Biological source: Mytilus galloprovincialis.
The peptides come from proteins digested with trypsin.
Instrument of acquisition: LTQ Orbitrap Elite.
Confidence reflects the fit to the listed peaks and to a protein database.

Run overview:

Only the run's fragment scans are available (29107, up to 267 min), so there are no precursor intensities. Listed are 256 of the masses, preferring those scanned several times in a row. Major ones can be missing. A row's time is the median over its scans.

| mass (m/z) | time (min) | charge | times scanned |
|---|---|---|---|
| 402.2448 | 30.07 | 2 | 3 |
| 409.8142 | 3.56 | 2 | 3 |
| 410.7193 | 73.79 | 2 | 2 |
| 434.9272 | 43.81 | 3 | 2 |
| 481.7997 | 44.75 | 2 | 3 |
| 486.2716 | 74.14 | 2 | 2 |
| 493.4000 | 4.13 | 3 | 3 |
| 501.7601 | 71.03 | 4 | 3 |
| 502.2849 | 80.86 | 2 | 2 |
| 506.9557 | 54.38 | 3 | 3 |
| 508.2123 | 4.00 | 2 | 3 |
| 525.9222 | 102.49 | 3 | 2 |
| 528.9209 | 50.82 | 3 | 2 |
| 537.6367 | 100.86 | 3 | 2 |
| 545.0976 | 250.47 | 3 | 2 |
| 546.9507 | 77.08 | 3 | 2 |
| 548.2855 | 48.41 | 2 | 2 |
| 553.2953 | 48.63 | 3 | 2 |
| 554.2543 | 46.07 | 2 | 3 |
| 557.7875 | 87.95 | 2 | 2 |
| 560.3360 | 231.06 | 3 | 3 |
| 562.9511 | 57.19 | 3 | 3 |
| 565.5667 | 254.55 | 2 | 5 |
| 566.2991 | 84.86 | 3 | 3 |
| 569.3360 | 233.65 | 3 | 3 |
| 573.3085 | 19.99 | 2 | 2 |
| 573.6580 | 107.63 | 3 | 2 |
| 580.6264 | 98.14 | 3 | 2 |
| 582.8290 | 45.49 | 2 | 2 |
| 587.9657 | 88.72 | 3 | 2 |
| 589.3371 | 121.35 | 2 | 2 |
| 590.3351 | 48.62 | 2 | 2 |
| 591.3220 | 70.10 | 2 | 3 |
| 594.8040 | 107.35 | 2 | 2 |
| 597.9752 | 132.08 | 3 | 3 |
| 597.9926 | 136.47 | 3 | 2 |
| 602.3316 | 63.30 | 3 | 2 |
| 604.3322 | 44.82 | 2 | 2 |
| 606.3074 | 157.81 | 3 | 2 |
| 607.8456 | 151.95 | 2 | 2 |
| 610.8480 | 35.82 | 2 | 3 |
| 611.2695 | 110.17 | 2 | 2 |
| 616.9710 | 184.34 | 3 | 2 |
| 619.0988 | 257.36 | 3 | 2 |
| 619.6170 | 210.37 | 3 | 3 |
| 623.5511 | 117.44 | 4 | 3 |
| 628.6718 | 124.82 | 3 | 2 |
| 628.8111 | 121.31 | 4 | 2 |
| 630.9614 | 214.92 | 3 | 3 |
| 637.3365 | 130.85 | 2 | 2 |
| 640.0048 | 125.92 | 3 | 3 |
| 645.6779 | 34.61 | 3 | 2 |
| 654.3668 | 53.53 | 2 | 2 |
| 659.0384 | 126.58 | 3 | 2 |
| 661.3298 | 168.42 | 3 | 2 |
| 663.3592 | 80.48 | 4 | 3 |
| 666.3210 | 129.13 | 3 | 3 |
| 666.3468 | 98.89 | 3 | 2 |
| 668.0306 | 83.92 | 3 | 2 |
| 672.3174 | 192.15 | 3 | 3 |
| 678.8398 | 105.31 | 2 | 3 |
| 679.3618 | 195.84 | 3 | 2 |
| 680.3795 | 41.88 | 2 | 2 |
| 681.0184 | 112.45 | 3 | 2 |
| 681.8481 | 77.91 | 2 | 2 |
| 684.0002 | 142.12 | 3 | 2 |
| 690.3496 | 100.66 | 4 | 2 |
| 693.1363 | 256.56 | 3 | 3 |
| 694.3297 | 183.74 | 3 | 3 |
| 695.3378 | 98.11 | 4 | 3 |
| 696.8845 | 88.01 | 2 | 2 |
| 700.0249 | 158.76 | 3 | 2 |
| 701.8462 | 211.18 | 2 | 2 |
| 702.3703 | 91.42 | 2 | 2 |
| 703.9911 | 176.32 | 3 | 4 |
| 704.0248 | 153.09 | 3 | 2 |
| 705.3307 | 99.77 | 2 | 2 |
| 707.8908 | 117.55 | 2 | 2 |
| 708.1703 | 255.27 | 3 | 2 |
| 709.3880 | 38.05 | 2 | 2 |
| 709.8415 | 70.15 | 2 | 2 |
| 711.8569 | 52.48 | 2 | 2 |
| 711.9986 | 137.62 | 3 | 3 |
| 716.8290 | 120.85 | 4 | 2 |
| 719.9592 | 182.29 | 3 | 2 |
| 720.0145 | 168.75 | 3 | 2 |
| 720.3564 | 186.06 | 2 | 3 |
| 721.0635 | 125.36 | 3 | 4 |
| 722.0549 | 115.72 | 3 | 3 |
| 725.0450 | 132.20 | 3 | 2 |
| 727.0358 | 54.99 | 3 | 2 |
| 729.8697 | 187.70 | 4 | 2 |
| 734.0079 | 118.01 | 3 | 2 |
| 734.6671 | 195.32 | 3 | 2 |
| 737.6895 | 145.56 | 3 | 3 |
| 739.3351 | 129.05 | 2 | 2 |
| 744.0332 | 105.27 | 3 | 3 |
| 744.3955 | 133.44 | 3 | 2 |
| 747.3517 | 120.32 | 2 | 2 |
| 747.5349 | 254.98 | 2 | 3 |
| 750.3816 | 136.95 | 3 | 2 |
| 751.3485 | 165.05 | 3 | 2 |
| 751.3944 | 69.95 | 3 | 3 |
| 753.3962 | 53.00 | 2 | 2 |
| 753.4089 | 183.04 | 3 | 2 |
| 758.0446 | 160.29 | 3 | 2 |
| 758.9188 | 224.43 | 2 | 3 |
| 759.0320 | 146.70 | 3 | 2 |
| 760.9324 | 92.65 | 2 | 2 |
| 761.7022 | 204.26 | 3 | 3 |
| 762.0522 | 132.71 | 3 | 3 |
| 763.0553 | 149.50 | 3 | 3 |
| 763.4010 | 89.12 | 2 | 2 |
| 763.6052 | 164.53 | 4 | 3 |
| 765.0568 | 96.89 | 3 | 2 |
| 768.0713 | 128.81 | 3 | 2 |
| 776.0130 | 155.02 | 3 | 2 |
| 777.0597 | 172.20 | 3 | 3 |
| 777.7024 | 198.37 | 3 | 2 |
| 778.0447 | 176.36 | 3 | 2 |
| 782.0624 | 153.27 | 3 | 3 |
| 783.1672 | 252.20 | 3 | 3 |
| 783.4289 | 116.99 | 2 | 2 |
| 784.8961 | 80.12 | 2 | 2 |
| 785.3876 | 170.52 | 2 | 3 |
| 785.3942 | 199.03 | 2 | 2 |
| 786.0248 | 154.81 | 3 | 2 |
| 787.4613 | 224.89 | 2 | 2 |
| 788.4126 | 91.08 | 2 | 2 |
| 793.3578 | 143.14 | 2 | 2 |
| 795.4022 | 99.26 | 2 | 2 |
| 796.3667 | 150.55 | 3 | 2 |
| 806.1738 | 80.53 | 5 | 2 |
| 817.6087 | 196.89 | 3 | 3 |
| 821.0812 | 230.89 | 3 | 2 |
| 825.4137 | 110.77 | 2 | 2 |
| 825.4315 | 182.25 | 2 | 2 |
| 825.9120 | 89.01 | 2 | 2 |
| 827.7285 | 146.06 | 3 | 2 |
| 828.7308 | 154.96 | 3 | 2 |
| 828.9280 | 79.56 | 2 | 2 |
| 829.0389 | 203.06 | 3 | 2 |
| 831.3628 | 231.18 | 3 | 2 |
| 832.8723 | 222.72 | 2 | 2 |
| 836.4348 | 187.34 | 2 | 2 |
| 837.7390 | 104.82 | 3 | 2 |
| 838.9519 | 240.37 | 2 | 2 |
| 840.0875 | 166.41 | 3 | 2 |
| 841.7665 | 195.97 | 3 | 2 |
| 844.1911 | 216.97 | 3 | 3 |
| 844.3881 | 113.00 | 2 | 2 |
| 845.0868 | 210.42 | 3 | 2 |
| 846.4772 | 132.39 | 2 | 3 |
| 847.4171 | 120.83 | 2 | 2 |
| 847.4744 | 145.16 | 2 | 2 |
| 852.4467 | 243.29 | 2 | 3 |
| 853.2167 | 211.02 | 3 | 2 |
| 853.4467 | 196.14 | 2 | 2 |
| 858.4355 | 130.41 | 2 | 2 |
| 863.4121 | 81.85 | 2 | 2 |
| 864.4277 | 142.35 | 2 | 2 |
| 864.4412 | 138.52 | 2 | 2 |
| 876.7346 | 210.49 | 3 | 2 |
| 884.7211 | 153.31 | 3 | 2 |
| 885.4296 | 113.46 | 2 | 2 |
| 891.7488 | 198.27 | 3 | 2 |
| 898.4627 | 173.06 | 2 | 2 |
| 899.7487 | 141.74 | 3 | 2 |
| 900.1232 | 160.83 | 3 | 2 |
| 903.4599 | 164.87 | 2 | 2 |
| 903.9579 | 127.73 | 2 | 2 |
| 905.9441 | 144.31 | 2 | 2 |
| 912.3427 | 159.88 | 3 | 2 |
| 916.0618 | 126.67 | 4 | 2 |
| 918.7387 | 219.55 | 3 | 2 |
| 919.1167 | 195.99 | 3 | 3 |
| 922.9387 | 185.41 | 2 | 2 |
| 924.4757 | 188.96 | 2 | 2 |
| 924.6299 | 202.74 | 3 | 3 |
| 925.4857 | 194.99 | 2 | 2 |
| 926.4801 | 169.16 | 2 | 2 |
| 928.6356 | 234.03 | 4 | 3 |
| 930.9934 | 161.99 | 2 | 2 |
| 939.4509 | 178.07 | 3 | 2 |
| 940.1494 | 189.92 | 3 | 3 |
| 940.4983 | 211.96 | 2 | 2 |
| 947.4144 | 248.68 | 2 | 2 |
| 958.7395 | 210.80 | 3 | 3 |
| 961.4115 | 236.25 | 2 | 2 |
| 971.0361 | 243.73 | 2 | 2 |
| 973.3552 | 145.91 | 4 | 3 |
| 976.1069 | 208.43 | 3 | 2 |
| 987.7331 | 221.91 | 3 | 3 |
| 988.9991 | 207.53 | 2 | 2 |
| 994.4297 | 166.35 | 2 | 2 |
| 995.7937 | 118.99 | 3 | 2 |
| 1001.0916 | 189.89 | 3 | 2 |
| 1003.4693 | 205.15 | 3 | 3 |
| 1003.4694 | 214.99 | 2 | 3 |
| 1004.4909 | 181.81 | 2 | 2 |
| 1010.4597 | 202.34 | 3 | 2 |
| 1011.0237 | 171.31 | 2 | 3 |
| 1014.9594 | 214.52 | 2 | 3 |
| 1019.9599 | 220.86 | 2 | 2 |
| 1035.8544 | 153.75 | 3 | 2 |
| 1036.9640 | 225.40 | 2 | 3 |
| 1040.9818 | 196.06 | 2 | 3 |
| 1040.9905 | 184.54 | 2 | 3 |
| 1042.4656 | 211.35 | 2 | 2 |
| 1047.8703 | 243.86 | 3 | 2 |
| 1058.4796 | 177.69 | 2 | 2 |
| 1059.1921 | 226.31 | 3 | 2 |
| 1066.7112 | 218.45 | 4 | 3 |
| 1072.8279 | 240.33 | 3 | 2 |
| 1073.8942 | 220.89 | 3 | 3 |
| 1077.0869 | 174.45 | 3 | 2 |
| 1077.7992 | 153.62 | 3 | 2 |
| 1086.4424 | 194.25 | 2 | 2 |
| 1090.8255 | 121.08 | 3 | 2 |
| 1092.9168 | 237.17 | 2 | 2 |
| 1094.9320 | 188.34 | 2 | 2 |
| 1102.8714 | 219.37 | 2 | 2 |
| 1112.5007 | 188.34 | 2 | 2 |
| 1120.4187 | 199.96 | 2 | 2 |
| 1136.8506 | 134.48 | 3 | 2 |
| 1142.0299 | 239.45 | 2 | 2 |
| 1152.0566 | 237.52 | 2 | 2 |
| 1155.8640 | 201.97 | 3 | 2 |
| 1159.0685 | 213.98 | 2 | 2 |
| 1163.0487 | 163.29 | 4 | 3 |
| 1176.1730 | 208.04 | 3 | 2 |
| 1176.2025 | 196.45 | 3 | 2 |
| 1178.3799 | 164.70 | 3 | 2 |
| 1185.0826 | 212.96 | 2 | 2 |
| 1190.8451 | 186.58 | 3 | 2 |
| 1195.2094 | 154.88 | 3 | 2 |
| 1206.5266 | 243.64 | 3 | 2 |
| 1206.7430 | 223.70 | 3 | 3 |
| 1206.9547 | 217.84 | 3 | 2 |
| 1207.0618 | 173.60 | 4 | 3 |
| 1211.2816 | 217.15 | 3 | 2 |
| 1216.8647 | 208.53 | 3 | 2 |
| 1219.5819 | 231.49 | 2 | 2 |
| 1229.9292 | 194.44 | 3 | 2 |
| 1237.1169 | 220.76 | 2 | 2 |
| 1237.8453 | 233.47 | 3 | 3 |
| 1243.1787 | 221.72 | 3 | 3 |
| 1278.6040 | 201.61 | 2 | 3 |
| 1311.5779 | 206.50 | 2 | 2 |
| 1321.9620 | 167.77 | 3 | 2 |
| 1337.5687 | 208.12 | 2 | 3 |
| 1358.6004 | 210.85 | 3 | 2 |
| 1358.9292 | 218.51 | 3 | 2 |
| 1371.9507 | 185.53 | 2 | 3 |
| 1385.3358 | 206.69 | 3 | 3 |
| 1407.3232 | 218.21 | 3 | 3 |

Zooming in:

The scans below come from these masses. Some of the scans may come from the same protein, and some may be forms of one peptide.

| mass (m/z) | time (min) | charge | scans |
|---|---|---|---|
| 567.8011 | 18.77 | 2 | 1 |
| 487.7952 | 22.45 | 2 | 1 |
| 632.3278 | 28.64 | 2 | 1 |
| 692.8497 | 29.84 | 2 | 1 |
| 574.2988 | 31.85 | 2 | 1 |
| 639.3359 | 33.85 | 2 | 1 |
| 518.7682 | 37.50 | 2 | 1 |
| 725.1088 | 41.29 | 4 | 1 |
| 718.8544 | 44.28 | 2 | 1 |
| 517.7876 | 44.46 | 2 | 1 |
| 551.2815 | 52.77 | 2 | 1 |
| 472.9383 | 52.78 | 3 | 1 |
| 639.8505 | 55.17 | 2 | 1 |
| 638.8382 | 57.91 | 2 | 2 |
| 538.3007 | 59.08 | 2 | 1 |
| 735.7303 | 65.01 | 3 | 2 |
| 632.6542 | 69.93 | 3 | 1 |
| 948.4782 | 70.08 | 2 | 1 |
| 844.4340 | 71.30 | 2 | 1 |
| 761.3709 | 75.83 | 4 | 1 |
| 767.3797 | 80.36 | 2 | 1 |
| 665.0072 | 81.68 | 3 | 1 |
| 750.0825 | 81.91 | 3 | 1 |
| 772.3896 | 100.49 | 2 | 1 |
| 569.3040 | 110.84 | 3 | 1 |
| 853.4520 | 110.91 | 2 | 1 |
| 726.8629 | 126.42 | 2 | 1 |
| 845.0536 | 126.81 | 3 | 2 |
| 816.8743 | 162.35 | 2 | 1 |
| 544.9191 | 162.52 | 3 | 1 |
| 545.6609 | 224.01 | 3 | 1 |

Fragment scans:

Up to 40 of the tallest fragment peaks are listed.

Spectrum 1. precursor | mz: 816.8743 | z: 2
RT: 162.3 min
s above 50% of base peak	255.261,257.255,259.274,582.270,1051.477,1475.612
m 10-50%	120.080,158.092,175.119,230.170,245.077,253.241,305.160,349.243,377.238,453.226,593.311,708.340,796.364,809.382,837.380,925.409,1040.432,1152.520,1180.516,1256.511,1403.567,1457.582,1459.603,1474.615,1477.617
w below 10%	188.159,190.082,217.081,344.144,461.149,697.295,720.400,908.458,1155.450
Sequences that fit: {"[+229.1629]-FTDDEVDEMFR": "99%"}
Annotation: 120.080 = immonium F, 158.092 = y(1)-NH3, 175.119 = y(1), 217.081 = int(TD), 230.170 = intact tag, 245.077 = int(DE), 305.160 = y(2)-NH3, 344.144 = int(DEV), 349.243 = a(1), 377.238 = b(1), 453.226 = y(3), 461.149 = int(TDDE), 582.270 = y(4), 593.311 = b(3), 697.295 = y(5), 708.340 = b(4), 796.364 = y(6), 809.382 = a(5), 837.380 = b(5), 925.409 = y(7), 1040.432 = y(8), 1051.477 = b(7), 1152.520 = a(8), 1155.450 = y(9), 1180.516 = b(8), 1256.511 = y(10)

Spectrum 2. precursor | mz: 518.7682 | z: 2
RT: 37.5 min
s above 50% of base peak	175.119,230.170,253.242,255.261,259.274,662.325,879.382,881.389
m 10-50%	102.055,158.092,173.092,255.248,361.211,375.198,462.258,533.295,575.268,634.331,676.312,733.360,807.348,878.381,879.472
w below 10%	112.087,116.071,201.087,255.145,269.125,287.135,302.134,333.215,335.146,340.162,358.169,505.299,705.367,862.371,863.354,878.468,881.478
Sequences that fit: {"[+229.1629]-MTAEAER": "95%"}
Annotation: 102.055 = immonium E, 112.087 = immonium R-NH3, 158.092 = y(1)-NH3, 175.119 = y(1), 230.170 = intact tag, 287.135 = y(2)-NH3, 302.134 = int(TAE), 333.215 = a(1), 358.169 = y(3)-NH3, 361.211 = b(1), 375.198 = y(3), 462.258 = b(2), 505.299 = a(3), 533.295 = b(3)

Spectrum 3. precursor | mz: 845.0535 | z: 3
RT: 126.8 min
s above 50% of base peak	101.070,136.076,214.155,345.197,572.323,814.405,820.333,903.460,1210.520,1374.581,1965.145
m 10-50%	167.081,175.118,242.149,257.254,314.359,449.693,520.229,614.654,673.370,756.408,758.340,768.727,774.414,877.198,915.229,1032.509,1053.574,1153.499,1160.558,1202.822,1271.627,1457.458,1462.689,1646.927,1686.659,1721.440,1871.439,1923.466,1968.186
Sequences that fit: {"[+229.1629]-N[+0.9840]GGLTTEEQYGGYLGQDGQC[+57.0215]R": "99%"}
Annotation: 101.070 = immonium Q, 136.076 = immonium Y, 175.118 = y(1), 345.197 = b(1), 520.229 = y(4), 572.323 = b(4), 673.370 = b(5), 756.408 = b(6)-H2O, 774.414 = b(6), 820.333 = y(7), 903.460 = b(7), 1032.509 = b(8), 1153.499 = y(10), 1160.558 = b(9), 1210.520 = y(11)

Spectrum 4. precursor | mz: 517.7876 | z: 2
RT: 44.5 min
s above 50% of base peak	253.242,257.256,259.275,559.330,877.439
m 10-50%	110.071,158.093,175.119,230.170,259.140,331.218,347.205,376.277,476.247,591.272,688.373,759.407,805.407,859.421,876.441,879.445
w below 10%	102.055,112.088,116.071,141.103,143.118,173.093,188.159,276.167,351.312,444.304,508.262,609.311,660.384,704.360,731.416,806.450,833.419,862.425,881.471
Sequences that fit: {"[+229.1629]-TIDEATR": "99%"}
Annotation: 102.055 = immonium E, 112.088 = immonium R-NH3, 158.093 = y(1)-NH3, 175.119 = y(1), 230.170 = intact tag, 259.140 = y(2)-NH3, 276.167 = y(2), 331.218 = b(1), 347.205 = y(3), 444.304 = b(2), 476.247 = y(4), 559.330 = b(3), 591.272 = y(5), 688.373 = b(4), 704.360 = y(6), 731.416 = a(5), 759.407 = b(5)

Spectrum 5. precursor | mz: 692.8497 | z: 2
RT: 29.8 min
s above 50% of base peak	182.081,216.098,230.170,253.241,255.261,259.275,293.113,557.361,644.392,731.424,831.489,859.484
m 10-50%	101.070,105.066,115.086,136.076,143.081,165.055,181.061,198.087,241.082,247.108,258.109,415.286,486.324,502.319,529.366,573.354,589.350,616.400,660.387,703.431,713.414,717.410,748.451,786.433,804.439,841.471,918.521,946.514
Sequences that fit: {"AAGK[+229.1629]SSQSQEY": "99%"}
Annotation: 101.070 = immonium Q, 115.086 = a(2), 136.076 = immonium Y, 143.081 = b(2), 182.081 = y(1), 230.170 = intact tag, 293.113 = y(2)-H2O, 486.324 = int(AGK[+229.1629]), 502.319 = int(GK[+229.1629]S), 529.366 = a(4), 557.361 = b(4), 573.354 = int(AGK[+229.1629]S), 589.350 = int(GK[+229.1629]SS), 616.400 = a(5), 644.392 = b(5), 660.387 = int(K[+229.1629]SSQ), 703.431 = a(6), 713.414 = b(6)-H2O, 731.424 = b(6), 831.489 = a(7), 841.471 = b(7)-H2O, 859.484 = b(7), 918.521 = a(8), 946.514 = b(8)

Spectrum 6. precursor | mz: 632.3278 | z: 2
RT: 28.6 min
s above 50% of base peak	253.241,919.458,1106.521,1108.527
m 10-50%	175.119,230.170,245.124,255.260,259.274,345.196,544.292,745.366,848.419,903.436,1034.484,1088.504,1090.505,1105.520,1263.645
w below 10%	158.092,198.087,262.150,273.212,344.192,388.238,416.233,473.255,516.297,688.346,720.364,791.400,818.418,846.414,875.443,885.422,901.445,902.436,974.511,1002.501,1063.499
Sequences that fit: {"[+229.1629]-DAGASGGTGVSR": "99%"}
Annotation: 158.092 = y(1)-NH3, 175.119 = y(1), 230.170 = intact tag, 245.124 = y(2)-NH3, 262.150 = y(2), 344.192 = y(3)-NH3, 345.196 = b(1), 388.238 = a(2), 416.233 = b(2), 473.255 = b(3), 516.297 = a(4), 544.292 = b(4), 688.346 = b(6), 720.364 = y(8), 745.366 = b(7), 791.400 = y(9), 818.418 = a(8), 846.414 = b(8), 848.419 = y(10), 875.443 = a(9), 885.422 = b(9)-H2O, 901.445 = y(11)-H2O, 902.436 = y(11)-NH3, 903.436 = b(9), 919.458 = y(11), 974.511 = a(10), 1002.501 = b(10), 1263.645 = prec

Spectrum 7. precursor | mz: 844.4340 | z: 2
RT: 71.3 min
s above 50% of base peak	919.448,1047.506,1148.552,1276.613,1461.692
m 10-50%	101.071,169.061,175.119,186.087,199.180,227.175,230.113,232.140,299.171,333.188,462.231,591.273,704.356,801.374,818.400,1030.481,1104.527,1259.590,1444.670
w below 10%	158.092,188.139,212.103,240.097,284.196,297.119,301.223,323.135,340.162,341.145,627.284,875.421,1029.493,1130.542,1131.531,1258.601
Sequences that fit: {"ILGQQTQTNLEETGR": "99%"}
Annotation: 101.071 = immonium Q, 158.092 = y(1)-NH3, 175.119 = y(1), 186.087 = int(GQ), 199.180 = a(2), 212.103 = int(QT-H2O), 227.175 = b(2), 230.113 = int(QT), 232.140 = y(2), 284.196 = b(3), 299.171 = int(LGQ), 333.188 = y(3), 462.231 = y(4), 591.273 = y(5), 704.356 = y(6), 801.374 = y(7)-NH3, 818.400 = y(7), 919.448 = y(8), 1029.493 = y(9)-H2O, 1030.481 = y(9)-NH3, 1047.506 = y(9), 1130.542 = y(10)-H2O, 1131.531 = y(10)-NH3, 1148.552 = y(10), 1258.601 = y(11)-H2O, 1259.590 = y(11)-NH3, 1276.613 = y(11), 1444.670 = y(13)-NH3, 1461.692 = y(13)

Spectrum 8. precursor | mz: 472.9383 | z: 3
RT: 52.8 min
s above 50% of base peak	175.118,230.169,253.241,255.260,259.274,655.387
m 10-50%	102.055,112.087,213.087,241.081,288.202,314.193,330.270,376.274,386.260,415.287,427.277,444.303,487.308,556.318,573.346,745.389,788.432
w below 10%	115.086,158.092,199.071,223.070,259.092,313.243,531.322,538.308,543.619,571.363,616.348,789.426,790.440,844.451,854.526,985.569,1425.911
Sequences that fit: {"EK[+229.1629]EELDRIR": "99%"}
Annotation: 102.055 = a(1), 112.087 = immonium R-NH3, 158.092 = y(1)-NH3, 175.118 = y(1), 230.169 = intact tag, 288.202 = y(2), 427.277 = y(3)-NH3, 444.303 = y(3), 487.308 = b(2), 616.348 = b(3), 655.387 = y(5)-NH3, 745.389 = b(4)

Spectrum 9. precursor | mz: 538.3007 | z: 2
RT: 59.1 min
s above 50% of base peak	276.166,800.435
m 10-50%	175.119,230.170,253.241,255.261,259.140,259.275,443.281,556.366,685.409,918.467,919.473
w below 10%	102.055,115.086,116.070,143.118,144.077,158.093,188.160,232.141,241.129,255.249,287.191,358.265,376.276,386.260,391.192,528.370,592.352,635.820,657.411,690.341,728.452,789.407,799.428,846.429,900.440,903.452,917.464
Sequences that fit: {"[+229.1629]-GVGIEDTR": "99%"}
Annotation: 102.055 = immonium E, 158.093 = y(1)-NH3, 175.119 = y(1), 230.170 = intact tag, 259.140 = y(2)-NH3, 276.166 = y(2), 287.191 = b(1), 358.265 = a(2), 386.260 = b(2), 391.192 = y(3), 443.281 = b(3), 528.370 = a(4), 556.366 = b(4), 657.411 = a(5), 685.409 = b(5), 690.341 = y(6), 789.407 = y(7), 800.435 = b(6)

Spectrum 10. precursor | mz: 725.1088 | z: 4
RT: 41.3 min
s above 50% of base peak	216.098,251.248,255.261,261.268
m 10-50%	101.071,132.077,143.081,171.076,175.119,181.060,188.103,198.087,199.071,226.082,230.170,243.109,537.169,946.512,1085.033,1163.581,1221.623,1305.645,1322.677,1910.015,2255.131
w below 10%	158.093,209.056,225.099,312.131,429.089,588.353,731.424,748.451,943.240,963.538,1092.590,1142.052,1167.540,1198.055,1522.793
Sequences that fit: {"NTNQNASEETEK[+229.1629]TEENTSEK[+229.1629]R": "99%"}
Annotation: 101.071 = immonium Q, 158.093 = y(1)-NH3, 175.119 = y(1), 188.103 = a(2), 198.087 = b(2)-H2O, 199.071 = b(2)-NH3, 216.098 = b(2), 230.170 = intact tag, 312.131 = b(3)-H2O, 588.353 = int(TEK[+229.1629]), 731.424 = y(4)-NH3, 748.451 = y(4), 946.512 = y(6)-NH3, 963.538 = y(6), 1092.590 = y(7), 1163.581 = y(16)++, 1221.623 = y(8), 1305.645 = y(9)-NH3, 1322.677 = y(9), 1910.015 = y(12), 2255.131 = y(15)

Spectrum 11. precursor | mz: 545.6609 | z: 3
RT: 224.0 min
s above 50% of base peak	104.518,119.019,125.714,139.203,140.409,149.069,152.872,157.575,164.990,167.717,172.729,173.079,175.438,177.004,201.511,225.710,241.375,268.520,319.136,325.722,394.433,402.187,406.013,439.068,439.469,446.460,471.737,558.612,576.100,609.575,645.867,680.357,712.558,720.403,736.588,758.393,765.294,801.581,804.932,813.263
Sequences that fit: unidentified

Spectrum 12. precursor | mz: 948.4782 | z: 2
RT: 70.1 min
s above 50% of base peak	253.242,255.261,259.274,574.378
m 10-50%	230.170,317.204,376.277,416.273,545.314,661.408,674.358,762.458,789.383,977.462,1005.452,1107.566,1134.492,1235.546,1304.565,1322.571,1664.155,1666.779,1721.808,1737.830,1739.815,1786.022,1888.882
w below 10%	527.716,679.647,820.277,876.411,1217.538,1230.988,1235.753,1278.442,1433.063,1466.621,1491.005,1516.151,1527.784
Sequences that fit: {"[+229.1629]-SVEEDSEETSPTK[+229.1629]": "99%"}
Annotation: 230.170 = intact tag, 317.204 = b(1), 376.277 = y(1), 416.273 = b(2), 545.314 = b(3), 574.378 = y(3), 661.408 = y(4), 674.358 = b(4), 762.458 = y(5), 789.383 = b(5), 876.411 = b(6), 977.462 = a(7), 1005.452 = b(7), 1107.566 = y(8), 1134.492 = b(8), 1217.538 = b(9)-H2O, 1235.546 = b(9), 1304.565 = b(10)-H2O, 1322.571 = b(10)

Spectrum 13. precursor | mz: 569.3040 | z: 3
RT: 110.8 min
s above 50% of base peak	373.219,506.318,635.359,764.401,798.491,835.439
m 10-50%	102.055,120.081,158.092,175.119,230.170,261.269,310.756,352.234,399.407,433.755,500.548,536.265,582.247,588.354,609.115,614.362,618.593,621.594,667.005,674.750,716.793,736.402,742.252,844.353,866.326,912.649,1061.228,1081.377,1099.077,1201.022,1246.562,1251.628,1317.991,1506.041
Sequences that fit: {"[+229.1629]-IYEEAEQIQPTR": "99%"}
Annotation: 102.055 = immonium E, 158.092 = y(1)-NH3, 175.119 = y(1), 230.170 = intact tag, 373.219 = y(3), 506.318 = b(2), 614.362 = y(5), 635.359 = b(3), 736.402 = a(4), 764.401 = b(4), 835.439 = b(5)

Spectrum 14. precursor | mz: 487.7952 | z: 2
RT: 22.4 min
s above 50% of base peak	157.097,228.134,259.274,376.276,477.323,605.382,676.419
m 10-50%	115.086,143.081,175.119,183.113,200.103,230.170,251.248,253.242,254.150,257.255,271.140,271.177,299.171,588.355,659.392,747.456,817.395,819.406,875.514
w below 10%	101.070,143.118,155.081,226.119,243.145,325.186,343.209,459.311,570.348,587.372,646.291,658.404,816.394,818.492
Sequences that fit: {"VGAAAQTK[+229.1629]": "99%"}
Annotation: 101.070 = immonium Q, 115.086 = int(AA-CO), 143.081 = int(AA), 157.097 = b(2), 200.103 = int(AQ), 228.134 = b(3), 230.170 = intact tag, 271.140 = int(AAQ), 271.177 = a(4), 299.171 = b(4), 376.276 = y(1), 459.311 = y(2)-H2O, 477.323 = y(2), 587.372 = y(3)-H2O, 588.355 = y(3)-NH3, 605.382 = y(3), 658.404 = y(4)-H2O, 659.392 = y(4)-NH3, 676.419 = y(4), 747.456 = y(5), 818.492 = y(6), 875.514 = y(7)

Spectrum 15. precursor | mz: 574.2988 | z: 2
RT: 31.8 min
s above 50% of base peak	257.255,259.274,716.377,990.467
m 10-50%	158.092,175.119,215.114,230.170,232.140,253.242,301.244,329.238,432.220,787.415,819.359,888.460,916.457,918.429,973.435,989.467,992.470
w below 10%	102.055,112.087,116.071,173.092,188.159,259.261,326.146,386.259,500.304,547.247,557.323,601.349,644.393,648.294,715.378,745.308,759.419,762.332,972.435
Sequences that fit: {"[+229.1629]-VGNTDAEGR": "99%"}
Annotation: 102.055 = immonium E, 112.087 = immonium R-NH3, 158.092 = y(1)-NH3, 175.119 = y(1), 215.114 = y(2)-NH3, 230.170 = intact tag, 232.140 = y(2), 301.244 = a(1), 329.238 = b(1), 386.259 = b(2), 432.220 = y(4), 500.304 = b(3), 547.247 = y(5), 601.349 = b(4), 648.294 = y(6), 716.377 = b(5), 745.308 = y(7)-NH3, 759.419 = a(6), 762.332 = y(7), 787.415 = b(6), 819.359 = y(8), 888.460 = a(7), 916.457 = b(7)

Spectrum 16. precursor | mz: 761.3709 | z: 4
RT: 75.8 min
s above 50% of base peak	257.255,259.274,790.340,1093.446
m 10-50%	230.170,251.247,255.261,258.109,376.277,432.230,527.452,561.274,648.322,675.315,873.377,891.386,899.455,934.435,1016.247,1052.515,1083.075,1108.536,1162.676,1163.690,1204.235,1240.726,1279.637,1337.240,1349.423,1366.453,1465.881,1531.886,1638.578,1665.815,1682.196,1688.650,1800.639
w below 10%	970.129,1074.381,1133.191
Sequences that fit: {"[+229.1629]-SDENDTSDQSGADSEIDEQGK[+229.1629]K[+229.1629]": "90%"}
Annotation: 230.170 = intact tag, 376.277 = y(1), 432.230 = b(2), 561.274 = b(3), 675.315 = b(4), 790.340 = b(5), 873.377 = b(6)-H2O, 891.386 = b(6), 1093.446 = b(8), 1162.676 = y(6)

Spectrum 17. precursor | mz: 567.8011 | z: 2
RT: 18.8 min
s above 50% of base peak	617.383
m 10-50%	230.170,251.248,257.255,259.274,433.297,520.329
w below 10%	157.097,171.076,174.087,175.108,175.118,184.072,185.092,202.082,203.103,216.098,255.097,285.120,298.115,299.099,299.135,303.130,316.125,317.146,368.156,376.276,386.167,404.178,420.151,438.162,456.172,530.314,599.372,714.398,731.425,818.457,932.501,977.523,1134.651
Sequences that fit: {"TTNSNPSGK[+229.1629]": "99%"}
Annotation: 174.087 = int(NS-CO), 175.108 = a(2), 184.072 = int(NS-H2O), 185.092 = b(2)-H2O, 202.082 = int(NS), 203.103 = b(2), 216.098 = int(TN), 230.170 = intact tag, 285.120 = int(TNS-H2O), 298.115 = int(NSN-H2O), 299.135 = b(3)-H2O, 303.130 = int(TNS), 316.125 = int(NSN), 317.146 = b(3), 376.276 = y(1), 386.167 = b(4)-H2O, 404.178 = b(4), 433.297 = y(2), 520.329 = y(3), 599.372 = y(4)-H2O, 617.383 = y(4), 714.398 = y(5)-NH3, 731.425 = y(5), 818.457 = y(6), 932.501 = y(7)

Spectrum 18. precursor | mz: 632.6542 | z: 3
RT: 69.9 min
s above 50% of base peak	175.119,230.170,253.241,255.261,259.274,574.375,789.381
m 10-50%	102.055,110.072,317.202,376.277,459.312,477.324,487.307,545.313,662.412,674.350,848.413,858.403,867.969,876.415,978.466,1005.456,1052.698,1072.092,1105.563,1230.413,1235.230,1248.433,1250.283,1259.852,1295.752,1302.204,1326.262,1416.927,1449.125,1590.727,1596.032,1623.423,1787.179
Same neutral mass as scan 12, at another charge and at about the same time. Recurring here: scan 12's b(1), b(3), b(4), b(5), b(6), b(7), y(1) and y(3).
Sequences that fit: {"[+229.1629]-SVEEDSEETSPTK[+229.1629]": "99%"}
Annotation: 102.055 = immonium E, 230.170 = intact tag, 317.202 = b(1), 376.277 = y(1), 459.312 = y(2)-H2O, 477.324 = y(2), 545.313 = b(3), 574.375 = y(3), 674.350 = b(4), 789.381 = b(5), 848.413 = a(6), 858.403 = b(6)-H2O, 876.415 = b(6), 1005.456 = b(7)

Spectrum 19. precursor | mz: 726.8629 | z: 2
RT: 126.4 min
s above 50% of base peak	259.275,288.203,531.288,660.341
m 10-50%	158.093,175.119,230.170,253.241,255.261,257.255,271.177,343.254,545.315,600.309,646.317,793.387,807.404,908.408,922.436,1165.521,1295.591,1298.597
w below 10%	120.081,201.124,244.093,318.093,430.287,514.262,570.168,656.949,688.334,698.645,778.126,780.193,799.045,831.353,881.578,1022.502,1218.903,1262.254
Sequences that fit: {"[+229.1629]-LSDDFN[+0.9840]GADLR": "99%"}
Annotation: 120.081 = immonium F, 158.093 = y(1)-NH3, 175.119 = y(1), 230.170 = intact tag, 244.093 = int(N[+0.9840]GA), 271.177 = y(2)-NH3, 288.203 = y(2), 318.093 = int(SDD), 343.254 = b(1), 430.287 = b(2), 514.262 = y(5)-NH3, 531.288 = y(5), 545.315 = b(3), 646.317 = y(6), 660.341 = b(4), 793.387 = y(7), 807.404 = b(5), 908.408 = y(8), 922.436 = b(6), 1165.521 = b(9)

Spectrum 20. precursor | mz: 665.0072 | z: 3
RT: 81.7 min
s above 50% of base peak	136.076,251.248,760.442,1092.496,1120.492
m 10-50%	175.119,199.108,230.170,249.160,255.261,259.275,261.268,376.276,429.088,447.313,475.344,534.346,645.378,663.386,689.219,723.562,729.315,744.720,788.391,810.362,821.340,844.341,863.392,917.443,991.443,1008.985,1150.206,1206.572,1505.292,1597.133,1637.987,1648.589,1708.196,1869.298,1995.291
Sequences that fit: {"YLDGREEQEIPESAK[+229.1629]": "99%"}
Annotation: 136.076 = immonium Y, 230.170 = intact tag, 249.160 = a(2), 376.276 = y(1), 447.313 = y(2), 534.346 = y(3), 645.378 = y(4)-H2O, 663.386 = y(4), 760.442 = y(5), 863.392 = b(7), 991.443 = b(8), 1092.496 = a(9), 1120.492 = b(9)

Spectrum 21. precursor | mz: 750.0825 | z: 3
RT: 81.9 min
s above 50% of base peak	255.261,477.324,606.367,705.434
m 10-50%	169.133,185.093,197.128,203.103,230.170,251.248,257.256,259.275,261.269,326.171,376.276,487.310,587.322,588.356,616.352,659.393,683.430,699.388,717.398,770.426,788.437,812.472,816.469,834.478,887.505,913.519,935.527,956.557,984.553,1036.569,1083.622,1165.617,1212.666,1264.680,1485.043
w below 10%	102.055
Sequences that fit: {"PVEK[+229.1629]ETAVETTEVETK[+229.1629]": "99%"}
Annotation: 102.055 = immonium E, 169.133 = a(2), 185.093 = int(TT-H2O), 197.128 = b(2), 203.103 = int(TT), 230.170 = intact tag, 326.171 = b(3), 376.276 = y(1), 477.324 = y(2), 487.310 = int(EK[+229.1629]), 588.356 = y(3)-H2O, 606.367 = y(3), 616.352 = int(EK[+229.1629]E), 659.393 = int(K[+229.1629]ETA), 683.430 = b(4), 705.434 = y(4), 717.398 = int(EK[+229.1629]ET), 812.472 = b(5), 816.469 = y(5)-H2O, 834.478 = y(5), 913.519 = b(6), 935.527 = y(6), 956.557 = a(7), 984.553 = b(7), 1036.569 = y(7), 1083.622 = b(8), 1165.617 = y(8), 1212.666 = b(9), 1264.680 = y(9)

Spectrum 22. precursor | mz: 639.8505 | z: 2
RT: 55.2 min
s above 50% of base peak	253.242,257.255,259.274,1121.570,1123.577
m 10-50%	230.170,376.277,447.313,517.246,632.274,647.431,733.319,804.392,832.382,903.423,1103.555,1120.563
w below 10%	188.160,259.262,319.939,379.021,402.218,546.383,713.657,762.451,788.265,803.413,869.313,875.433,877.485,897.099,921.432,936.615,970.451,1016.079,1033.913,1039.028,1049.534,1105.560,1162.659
Sequences that fit: {"[+229.1629]-GDDDTVAK[+229.1629]": "99%"}
Annotation: 230.170 = intact tag, 376.277 = y(1), 402.218 = b(2), 447.313 = y(2), 517.246 = b(3), 546.383 = y(3), 632.274 = b(4), 647.431 = y(4), 733.319 = b(5), 762.451 = y(5), 804.392 = a(6), 832.382 = b(6), 875.433 = a(7), 877.485 = y(6), 903.423 = b(7)

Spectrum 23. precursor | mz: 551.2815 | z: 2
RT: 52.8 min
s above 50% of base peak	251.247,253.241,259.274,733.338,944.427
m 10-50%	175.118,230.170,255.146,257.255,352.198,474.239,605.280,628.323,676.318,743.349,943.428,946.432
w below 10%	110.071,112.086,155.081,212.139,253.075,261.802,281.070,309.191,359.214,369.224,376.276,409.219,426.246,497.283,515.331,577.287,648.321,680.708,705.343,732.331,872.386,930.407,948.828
Sequences that fit: {"[+229.1629]-EDMAGPPR": "99%"}
Annotation: 112.086 = immonium R-NH3, 155.081 = int(GP), 175.118 = y(1), 230.170 = intact tag, 255.146 = y(2)-NH3, 352.198 = y(3)-NH3, 359.214 = b(1), 369.224 = y(3), 409.219 = y(4)-NH3, 426.246 = y(4), 474.239 = b(2), 497.283 = y(5), 577.287 = a(3), 605.280 = b(3), 628.323 = y(6), 648.321 = a(4), 676.318 = b(4), 705.343 = a(5), 733.338 = b(5), 743.349 = y(7)

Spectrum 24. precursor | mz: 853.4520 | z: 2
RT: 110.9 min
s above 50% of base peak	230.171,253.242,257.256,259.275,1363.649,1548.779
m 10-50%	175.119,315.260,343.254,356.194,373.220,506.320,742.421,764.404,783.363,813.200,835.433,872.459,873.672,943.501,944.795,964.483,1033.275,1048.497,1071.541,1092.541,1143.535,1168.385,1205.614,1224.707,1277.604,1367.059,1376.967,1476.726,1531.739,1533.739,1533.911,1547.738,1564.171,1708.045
The same neutral mass as scan 13, at another charge and at about the same time. Recurring here: that scan's b(2), b(4), b(5), y(1) and y(3).
Sequences that fit: {"[+229.1629]-IYEEAEQIQPTR": "99%"}
Annotation: 175.119 = y(1), 230.171 = intact tag, 315.260 = a(1), 343.254 = b(1), 356.194 = y(3)-NH3, 373.220 = y(3), 506.320 = b(2), 742.421 = y(6), 764.404 = b(4), 835.433 = b(5), 964.483 = b(6), 1071.541 = y(9), 1092.541 = b(7), 1363.649 = y(11)

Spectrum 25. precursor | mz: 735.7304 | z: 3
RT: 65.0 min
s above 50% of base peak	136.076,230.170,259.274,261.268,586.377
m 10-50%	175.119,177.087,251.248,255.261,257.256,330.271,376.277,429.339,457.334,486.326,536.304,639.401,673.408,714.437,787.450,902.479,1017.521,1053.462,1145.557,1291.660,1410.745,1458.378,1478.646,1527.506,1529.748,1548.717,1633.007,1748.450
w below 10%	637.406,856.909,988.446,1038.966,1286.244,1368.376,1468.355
Sequences that fit: {"K[+229.1629]VESNDNEQK[+229.1629]VEAVSA": "85%", "[+229.1629]-KVESNDNEQK[+229.1629]VEAVSA": "5%"}
Localization is not certain.
Annotation (first sequence): 177.087 = y(2), 230.170 = intact tag, 330.271 = a(1), 429.339 = a(2), 457.334 = b(2), 586.377 = b(3), 673.408 = b(4), 714.437 = int(EQK[+229.1629]V), 787.450 = b(5), 902.479 = b(6), 1145.557 = b(8)

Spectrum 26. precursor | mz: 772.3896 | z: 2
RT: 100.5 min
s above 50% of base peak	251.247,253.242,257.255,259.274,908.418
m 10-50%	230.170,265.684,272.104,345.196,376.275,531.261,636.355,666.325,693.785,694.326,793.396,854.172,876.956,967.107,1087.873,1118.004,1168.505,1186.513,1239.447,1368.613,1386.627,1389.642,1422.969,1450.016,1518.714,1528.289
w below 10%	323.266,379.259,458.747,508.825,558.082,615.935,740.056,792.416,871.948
Sequences that fit: {"[+229.1629]-DGEYVDMEK[+229.1629]": "98%"}
Annotation: 230.170 = intact tag, 345.196 = b(1), 376.275 = y(1), 531.261 = b(3), 636.355 = y(3), 666.325 = a(4), 694.326 = b(4), 793.396 = b(5), 908.418 = b(6), 1168.505 = b(8)

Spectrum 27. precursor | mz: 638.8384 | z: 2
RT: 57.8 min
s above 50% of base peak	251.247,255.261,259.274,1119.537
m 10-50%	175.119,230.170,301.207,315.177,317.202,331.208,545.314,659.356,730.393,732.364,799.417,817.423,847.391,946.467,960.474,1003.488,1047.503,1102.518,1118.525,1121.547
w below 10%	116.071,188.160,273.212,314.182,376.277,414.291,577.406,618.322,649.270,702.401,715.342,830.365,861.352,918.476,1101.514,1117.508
Sequences that fit: {"[+229.1629]-SLDNASEGVR": "99%"}
Annotation: 175.119 = y(1), 230.170 = intact tag, 314.182 = y(3)-NH3, 317.202 = b(1), 331.208 = y(3), 545.314 = b(3), 618.322 = y(6), 659.356 = b(4), 702.401 = a(5), 715.342 = y(7)-NH3, 730.393 = b(5), 732.364 = y(7), 799.417 = b(6)-H2O, 817.423 = b(6), 830.365 = y(8)-NH3, 847.391 = y(8), 918.476 = a(7), 946.467 = b(7), 960.474 = y(9), 1003.488 = b(8)

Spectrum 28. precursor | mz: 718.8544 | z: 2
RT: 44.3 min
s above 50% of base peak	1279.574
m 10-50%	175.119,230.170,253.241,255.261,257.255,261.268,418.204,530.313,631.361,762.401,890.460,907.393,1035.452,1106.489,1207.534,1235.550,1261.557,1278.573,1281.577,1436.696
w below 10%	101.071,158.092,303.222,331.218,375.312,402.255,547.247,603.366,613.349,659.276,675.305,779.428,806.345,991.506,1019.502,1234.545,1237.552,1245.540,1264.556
Sequences that fit: {"[+229.1629]-TAQTMQEAGDR": "99%"}
Annotation: 101.071 = immonium Q, 158.092 = y(1)-NH3, 175.119 = y(1), 230.170 = intact tag, 303.222 = a(1), 331.218 = b(1), 402.255 = b(2), 418.204 = y(4), 530.313 = b(3), 547.247 = y(5), 603.366 = a(4), 613.349 = b(4)-H2O, 631.361 = b(4), 675.305 = y(6), 762.401 = b(5), 806.345 = y(7), 890.460 = b(6), 907.393 = y(8), 991.506 = a(7), 1019.502 = b(7), 1035.452 = y(9), 1106.489 = y(10), 1436.696 = prec

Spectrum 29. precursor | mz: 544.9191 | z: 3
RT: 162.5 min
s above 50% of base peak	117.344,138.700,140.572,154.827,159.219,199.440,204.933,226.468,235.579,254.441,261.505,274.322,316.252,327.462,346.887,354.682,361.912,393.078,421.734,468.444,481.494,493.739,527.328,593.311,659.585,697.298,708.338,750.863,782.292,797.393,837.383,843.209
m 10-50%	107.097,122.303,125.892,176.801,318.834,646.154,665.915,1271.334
Same neutral mass as scan 1, in a different charge state and at about the same time. Shared peaks include scan 1's b(3), b(4), b(5) and y(5).
Sequences that fit: {"[+229.1629]-FTDDEVDEMFR": "90%"}
Annotation: 593.311 = b(3), 697.298 = y(5), 708.338 = b(4), 837.383 = b(5)

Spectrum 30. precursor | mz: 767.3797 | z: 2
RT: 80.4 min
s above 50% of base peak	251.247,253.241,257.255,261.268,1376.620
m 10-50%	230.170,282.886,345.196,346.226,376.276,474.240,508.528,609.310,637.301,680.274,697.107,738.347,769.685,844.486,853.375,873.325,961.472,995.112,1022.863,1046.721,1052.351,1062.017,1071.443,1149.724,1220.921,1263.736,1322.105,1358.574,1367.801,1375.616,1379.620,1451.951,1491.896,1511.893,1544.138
Sequences that fit: {"[+229.1629]-DEYESMSSK[+229.1629]": "90%"}
Annotation: 230.170 = intact tag, 345.196 = b(1), 376.276 = y(1), 474.240 = b(2), 609.310 = a(3), 637.301 = b(3), 853.375 = b(5), 1071.443 = b(7)

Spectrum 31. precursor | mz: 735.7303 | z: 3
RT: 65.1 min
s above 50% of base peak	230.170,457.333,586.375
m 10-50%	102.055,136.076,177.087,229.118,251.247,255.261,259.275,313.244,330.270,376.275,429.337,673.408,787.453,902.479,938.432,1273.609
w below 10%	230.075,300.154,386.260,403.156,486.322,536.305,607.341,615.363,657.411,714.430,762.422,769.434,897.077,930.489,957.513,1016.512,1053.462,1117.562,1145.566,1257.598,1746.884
The same precursor as scan 25 and at about the same time. Shared peaks include scan 25's b(2), b(3), b(4), b(5), b(6), b(8) and y(2).
Sequences that fit: {"K[+229.1629]VESNDNEQK[+229.1629]VEAVSA": "95%"}
Annotation: 102.055 = immonium E, 177.087 = y(2), 229.118 = int(VE), 230.075 = int(ND), 230.170 = intact tag, 300.154 = int(VEA), 330.270 = a(1), 429.337 = a(2), 457.333 = b(2), 486.322 = int(QK[+229.1629]), 586.375 = b(3), 615.363 = int(EQK[+229.1629]), 657.411 = int(K[+229.1629]VEA), 673.408 = b(4), 714.430 = int(EQK[+229.1629]V), 769.434 = b(5)-H2O, 787.453 = b(5), 902.479 = b(6), 1016.512 = b(7), 1117.562 = a(8), 1145.566 = b(8), 1273.609 = b(9)

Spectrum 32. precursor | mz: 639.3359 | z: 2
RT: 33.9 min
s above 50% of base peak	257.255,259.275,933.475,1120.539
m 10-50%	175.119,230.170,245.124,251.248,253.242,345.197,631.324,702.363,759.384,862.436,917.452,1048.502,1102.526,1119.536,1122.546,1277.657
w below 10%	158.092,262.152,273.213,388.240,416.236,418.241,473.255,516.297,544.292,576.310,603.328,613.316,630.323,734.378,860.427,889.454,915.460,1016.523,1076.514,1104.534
Sequences that fit: {"[+229.1629]-DAGASAGTGVSR": "99%"}
Annotation: 158.092 = y(1)-NH3, 175.119 = y(1), 230.170 = intact tag, 245.124 = y(2)-NH3, 262.152 = y(2), 345.197 = b(1), 388.240 = a(2), 416.236 = b(2), 418.241 = y(4), 473.255 = b(3), 516.297 = a(4), 544.292 = b(4), 576.310 = y(6), 603.328 = a(5), 613.316 = b(5)-H2O, 631.324 = b(5), 702.363 = b(6), 734.378 = y(8), 759.384 = b(7), 860.427 = b(8), 862.436 = y(10), 889.454 = a(9), 915.460 = y(11)-H2O, 917.452 = b(9), 933.475 = y(11), 1016.523 = b(10), 1277.657 = prec

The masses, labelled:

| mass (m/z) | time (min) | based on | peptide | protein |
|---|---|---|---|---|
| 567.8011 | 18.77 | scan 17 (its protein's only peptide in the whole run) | TTNSNPSGK[+229.1629] | AP-2 complex subunit mu-1 (A0A8B6FEC1) (rests on one peptide) |
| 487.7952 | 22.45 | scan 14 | VGAAAQTK[+229.1629] | ATP synthase subunit alpha (A0A8B6CRC1) |
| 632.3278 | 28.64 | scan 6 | [+229.1629]-DAGASGGTGVSR | Dynein heavy chain, axonemal (A0A8B6DPS1) |
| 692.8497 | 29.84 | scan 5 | AAGK[+229.1629]SSQSQEY | Histone H2A (A0A8B6GK42) |
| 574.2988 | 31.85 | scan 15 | [+229.1629]-VGNTDAEGR | Leucyl aminopeptidase (A0A8B6EFR5) |
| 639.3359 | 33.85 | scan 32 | [+229.1629]-DAGASAGTGVSR | a variant or close relative of Dynein heavy chain, axonemal (A0A8B6DPS1) |
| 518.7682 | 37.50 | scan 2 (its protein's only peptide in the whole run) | [+229.1629]-MTAEAER | Uncharacterized protein (A0A8B6DLG9) (rests on one peptide) |
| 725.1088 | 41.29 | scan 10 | NTNQNASEETEK[+229.1629]TEENTSEK[+229.1629]R | Uncharacterized protein (A0A8B6D1E0) |
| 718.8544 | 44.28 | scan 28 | [+229.1629]-TAQTMQEAGDR | Leucyl aminopeptidase (A0A8B6EFR5) |
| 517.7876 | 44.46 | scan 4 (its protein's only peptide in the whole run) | [+229.1629]-TIDEATR | Retinol-binding protein 4 (A0A8B6BQI5) (rests on one peptide) |
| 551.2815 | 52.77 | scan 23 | [+229.1629]-EDMAGPPR | Dynein heavy chain, axonemal (A0A8B6DPS1) |
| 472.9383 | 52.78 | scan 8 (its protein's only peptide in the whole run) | EK[+229.1629]EELDRIR | PERQ amino acid-rich with GYF domain-containing protein (A0A8B6E2A2) (rests on one peptide) |
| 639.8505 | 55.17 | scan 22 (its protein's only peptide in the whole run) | [+229.1629]-GDDDTVAK[+229.1629] | Mitochondria-eating protein C-terminal domain-containing protein (A0A8B6BW48) (rests on one peptide) |
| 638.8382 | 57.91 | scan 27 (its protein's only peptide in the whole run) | [+229.1629]-SLDNASEGVR | Uncharacterized protein (A0A8B6DFE7) (rests on one peptide) |
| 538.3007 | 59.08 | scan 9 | [+229.1629]-GVGIEDTR | Dynein heavy chain, axonemal (A0A8B6DPS1) |
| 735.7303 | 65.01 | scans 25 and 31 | K[+229.1629]VESNDNEQK[+229.1629]VEAVSA | Uncharacterized protein (A0A8B6D1E0) |
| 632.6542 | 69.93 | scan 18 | [+229.1629]-SVEEDSEETSPTK[+229.1629] | Uncharacterized protein (A0A8B6D1E0) |
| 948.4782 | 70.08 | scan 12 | [+229.1629]-SVEEDSEETSPTK[+229.1629] | Uncharacterized protein (A0A8B6D1E0) |
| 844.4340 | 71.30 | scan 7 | ILGQQTQTNLEETGR | ATP synthase subunit alpha (A0A8B6CRC1) |
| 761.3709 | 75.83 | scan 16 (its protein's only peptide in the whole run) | [+229.1629]-SDENDTSDQSGADSEIDEQGK[+229.1629]K[+229.1629] | LIM domain-binding protein 3 (A0A8B6DNG4) (rests on one peptide) |
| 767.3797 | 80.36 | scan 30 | [+229.1629]-DEYESMSSK[+229.1629] | Centrosomal protein CEP135 (A0A8B6DNA3) |
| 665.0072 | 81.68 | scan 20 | YLDGREEQEIPESAK[+229.1629] | Dynein heavy chain, axonemal (A0A8B6DPS1) |
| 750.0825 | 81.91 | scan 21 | PVEK[+229.1629]ETAVETTEVETK[+229.1629] | Uncharacterized protein (A0A8B6D1E0) |
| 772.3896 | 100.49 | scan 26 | [+229.1629]-DGEYVDMEK[+229.1629] | a variant or close relative of Dynein heavy chain, axonemal (A0A8B6DPS1) |
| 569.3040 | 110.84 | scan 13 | [+229.1629]-IYEEAEQIQPTR | a variant or close relative of Dynein heavy chain, axonemal (A0A8B6DPS1) |
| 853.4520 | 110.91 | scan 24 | [+229.1629]-IYEEAEQIQPTR | a variant or close relative of Dynein heavy chain, axonemal (A0A8B6DPS1) |
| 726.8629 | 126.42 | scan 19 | [+229.1629]-LSDDFN[+0.9840]GADLR | 26S proteasome regulatory subunit T4 (A0A8B6G690) |
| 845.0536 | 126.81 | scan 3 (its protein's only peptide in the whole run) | [+229.1629]-N[+0.9840]GGLTTEEQYGGYLGQDGQC[+57.0215]R | Counting factor associated protein D (A0A8B6BSD4) (rests on one peptide) |
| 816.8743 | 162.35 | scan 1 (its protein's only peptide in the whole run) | [+229.1629]-FTDDEVDEMFR | Myosin regulatory light chain 12 (A0A8B6H870) (rests on one peptide) |
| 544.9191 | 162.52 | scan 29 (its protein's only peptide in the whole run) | [+229.1629]-FTDDEVDEMFR | Myosin regulatory light chain 12 (A0A8B6H870) (rests on one peptide) |
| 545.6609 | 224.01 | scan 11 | unlabelled | - |

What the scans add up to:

- Scans 6, 9, 13, 20, 23, 24, 26 and 32: 7 peptides of Dynein heavy chain, axonemal (MGAL_10B063050, A0A8B6DPS1) or of its close relatives.
- Scans 7 and 14: 2 peptides of ATP synthase subunit alpha (MGAL_10B056553, A0A8B6CRC1). These scans cover residues 57-71 and 415-422 of its 551 residues.
- Scans 10, 12, 18, 21, 25 and 31: 4 peptides of Uncharacterized protein (MGAL_10B044798, A0A8B6D1E0). These scans cover residues 2-17, 56-89 and 97-112 of its 112 residues.
- Scans 15 and 28: 2 peptides of Leucyl aminopeptidase (MGAL_10B063438, A0A8B6EFR5). These scans cover residues 345-353 and 407-417 of its 518 residues.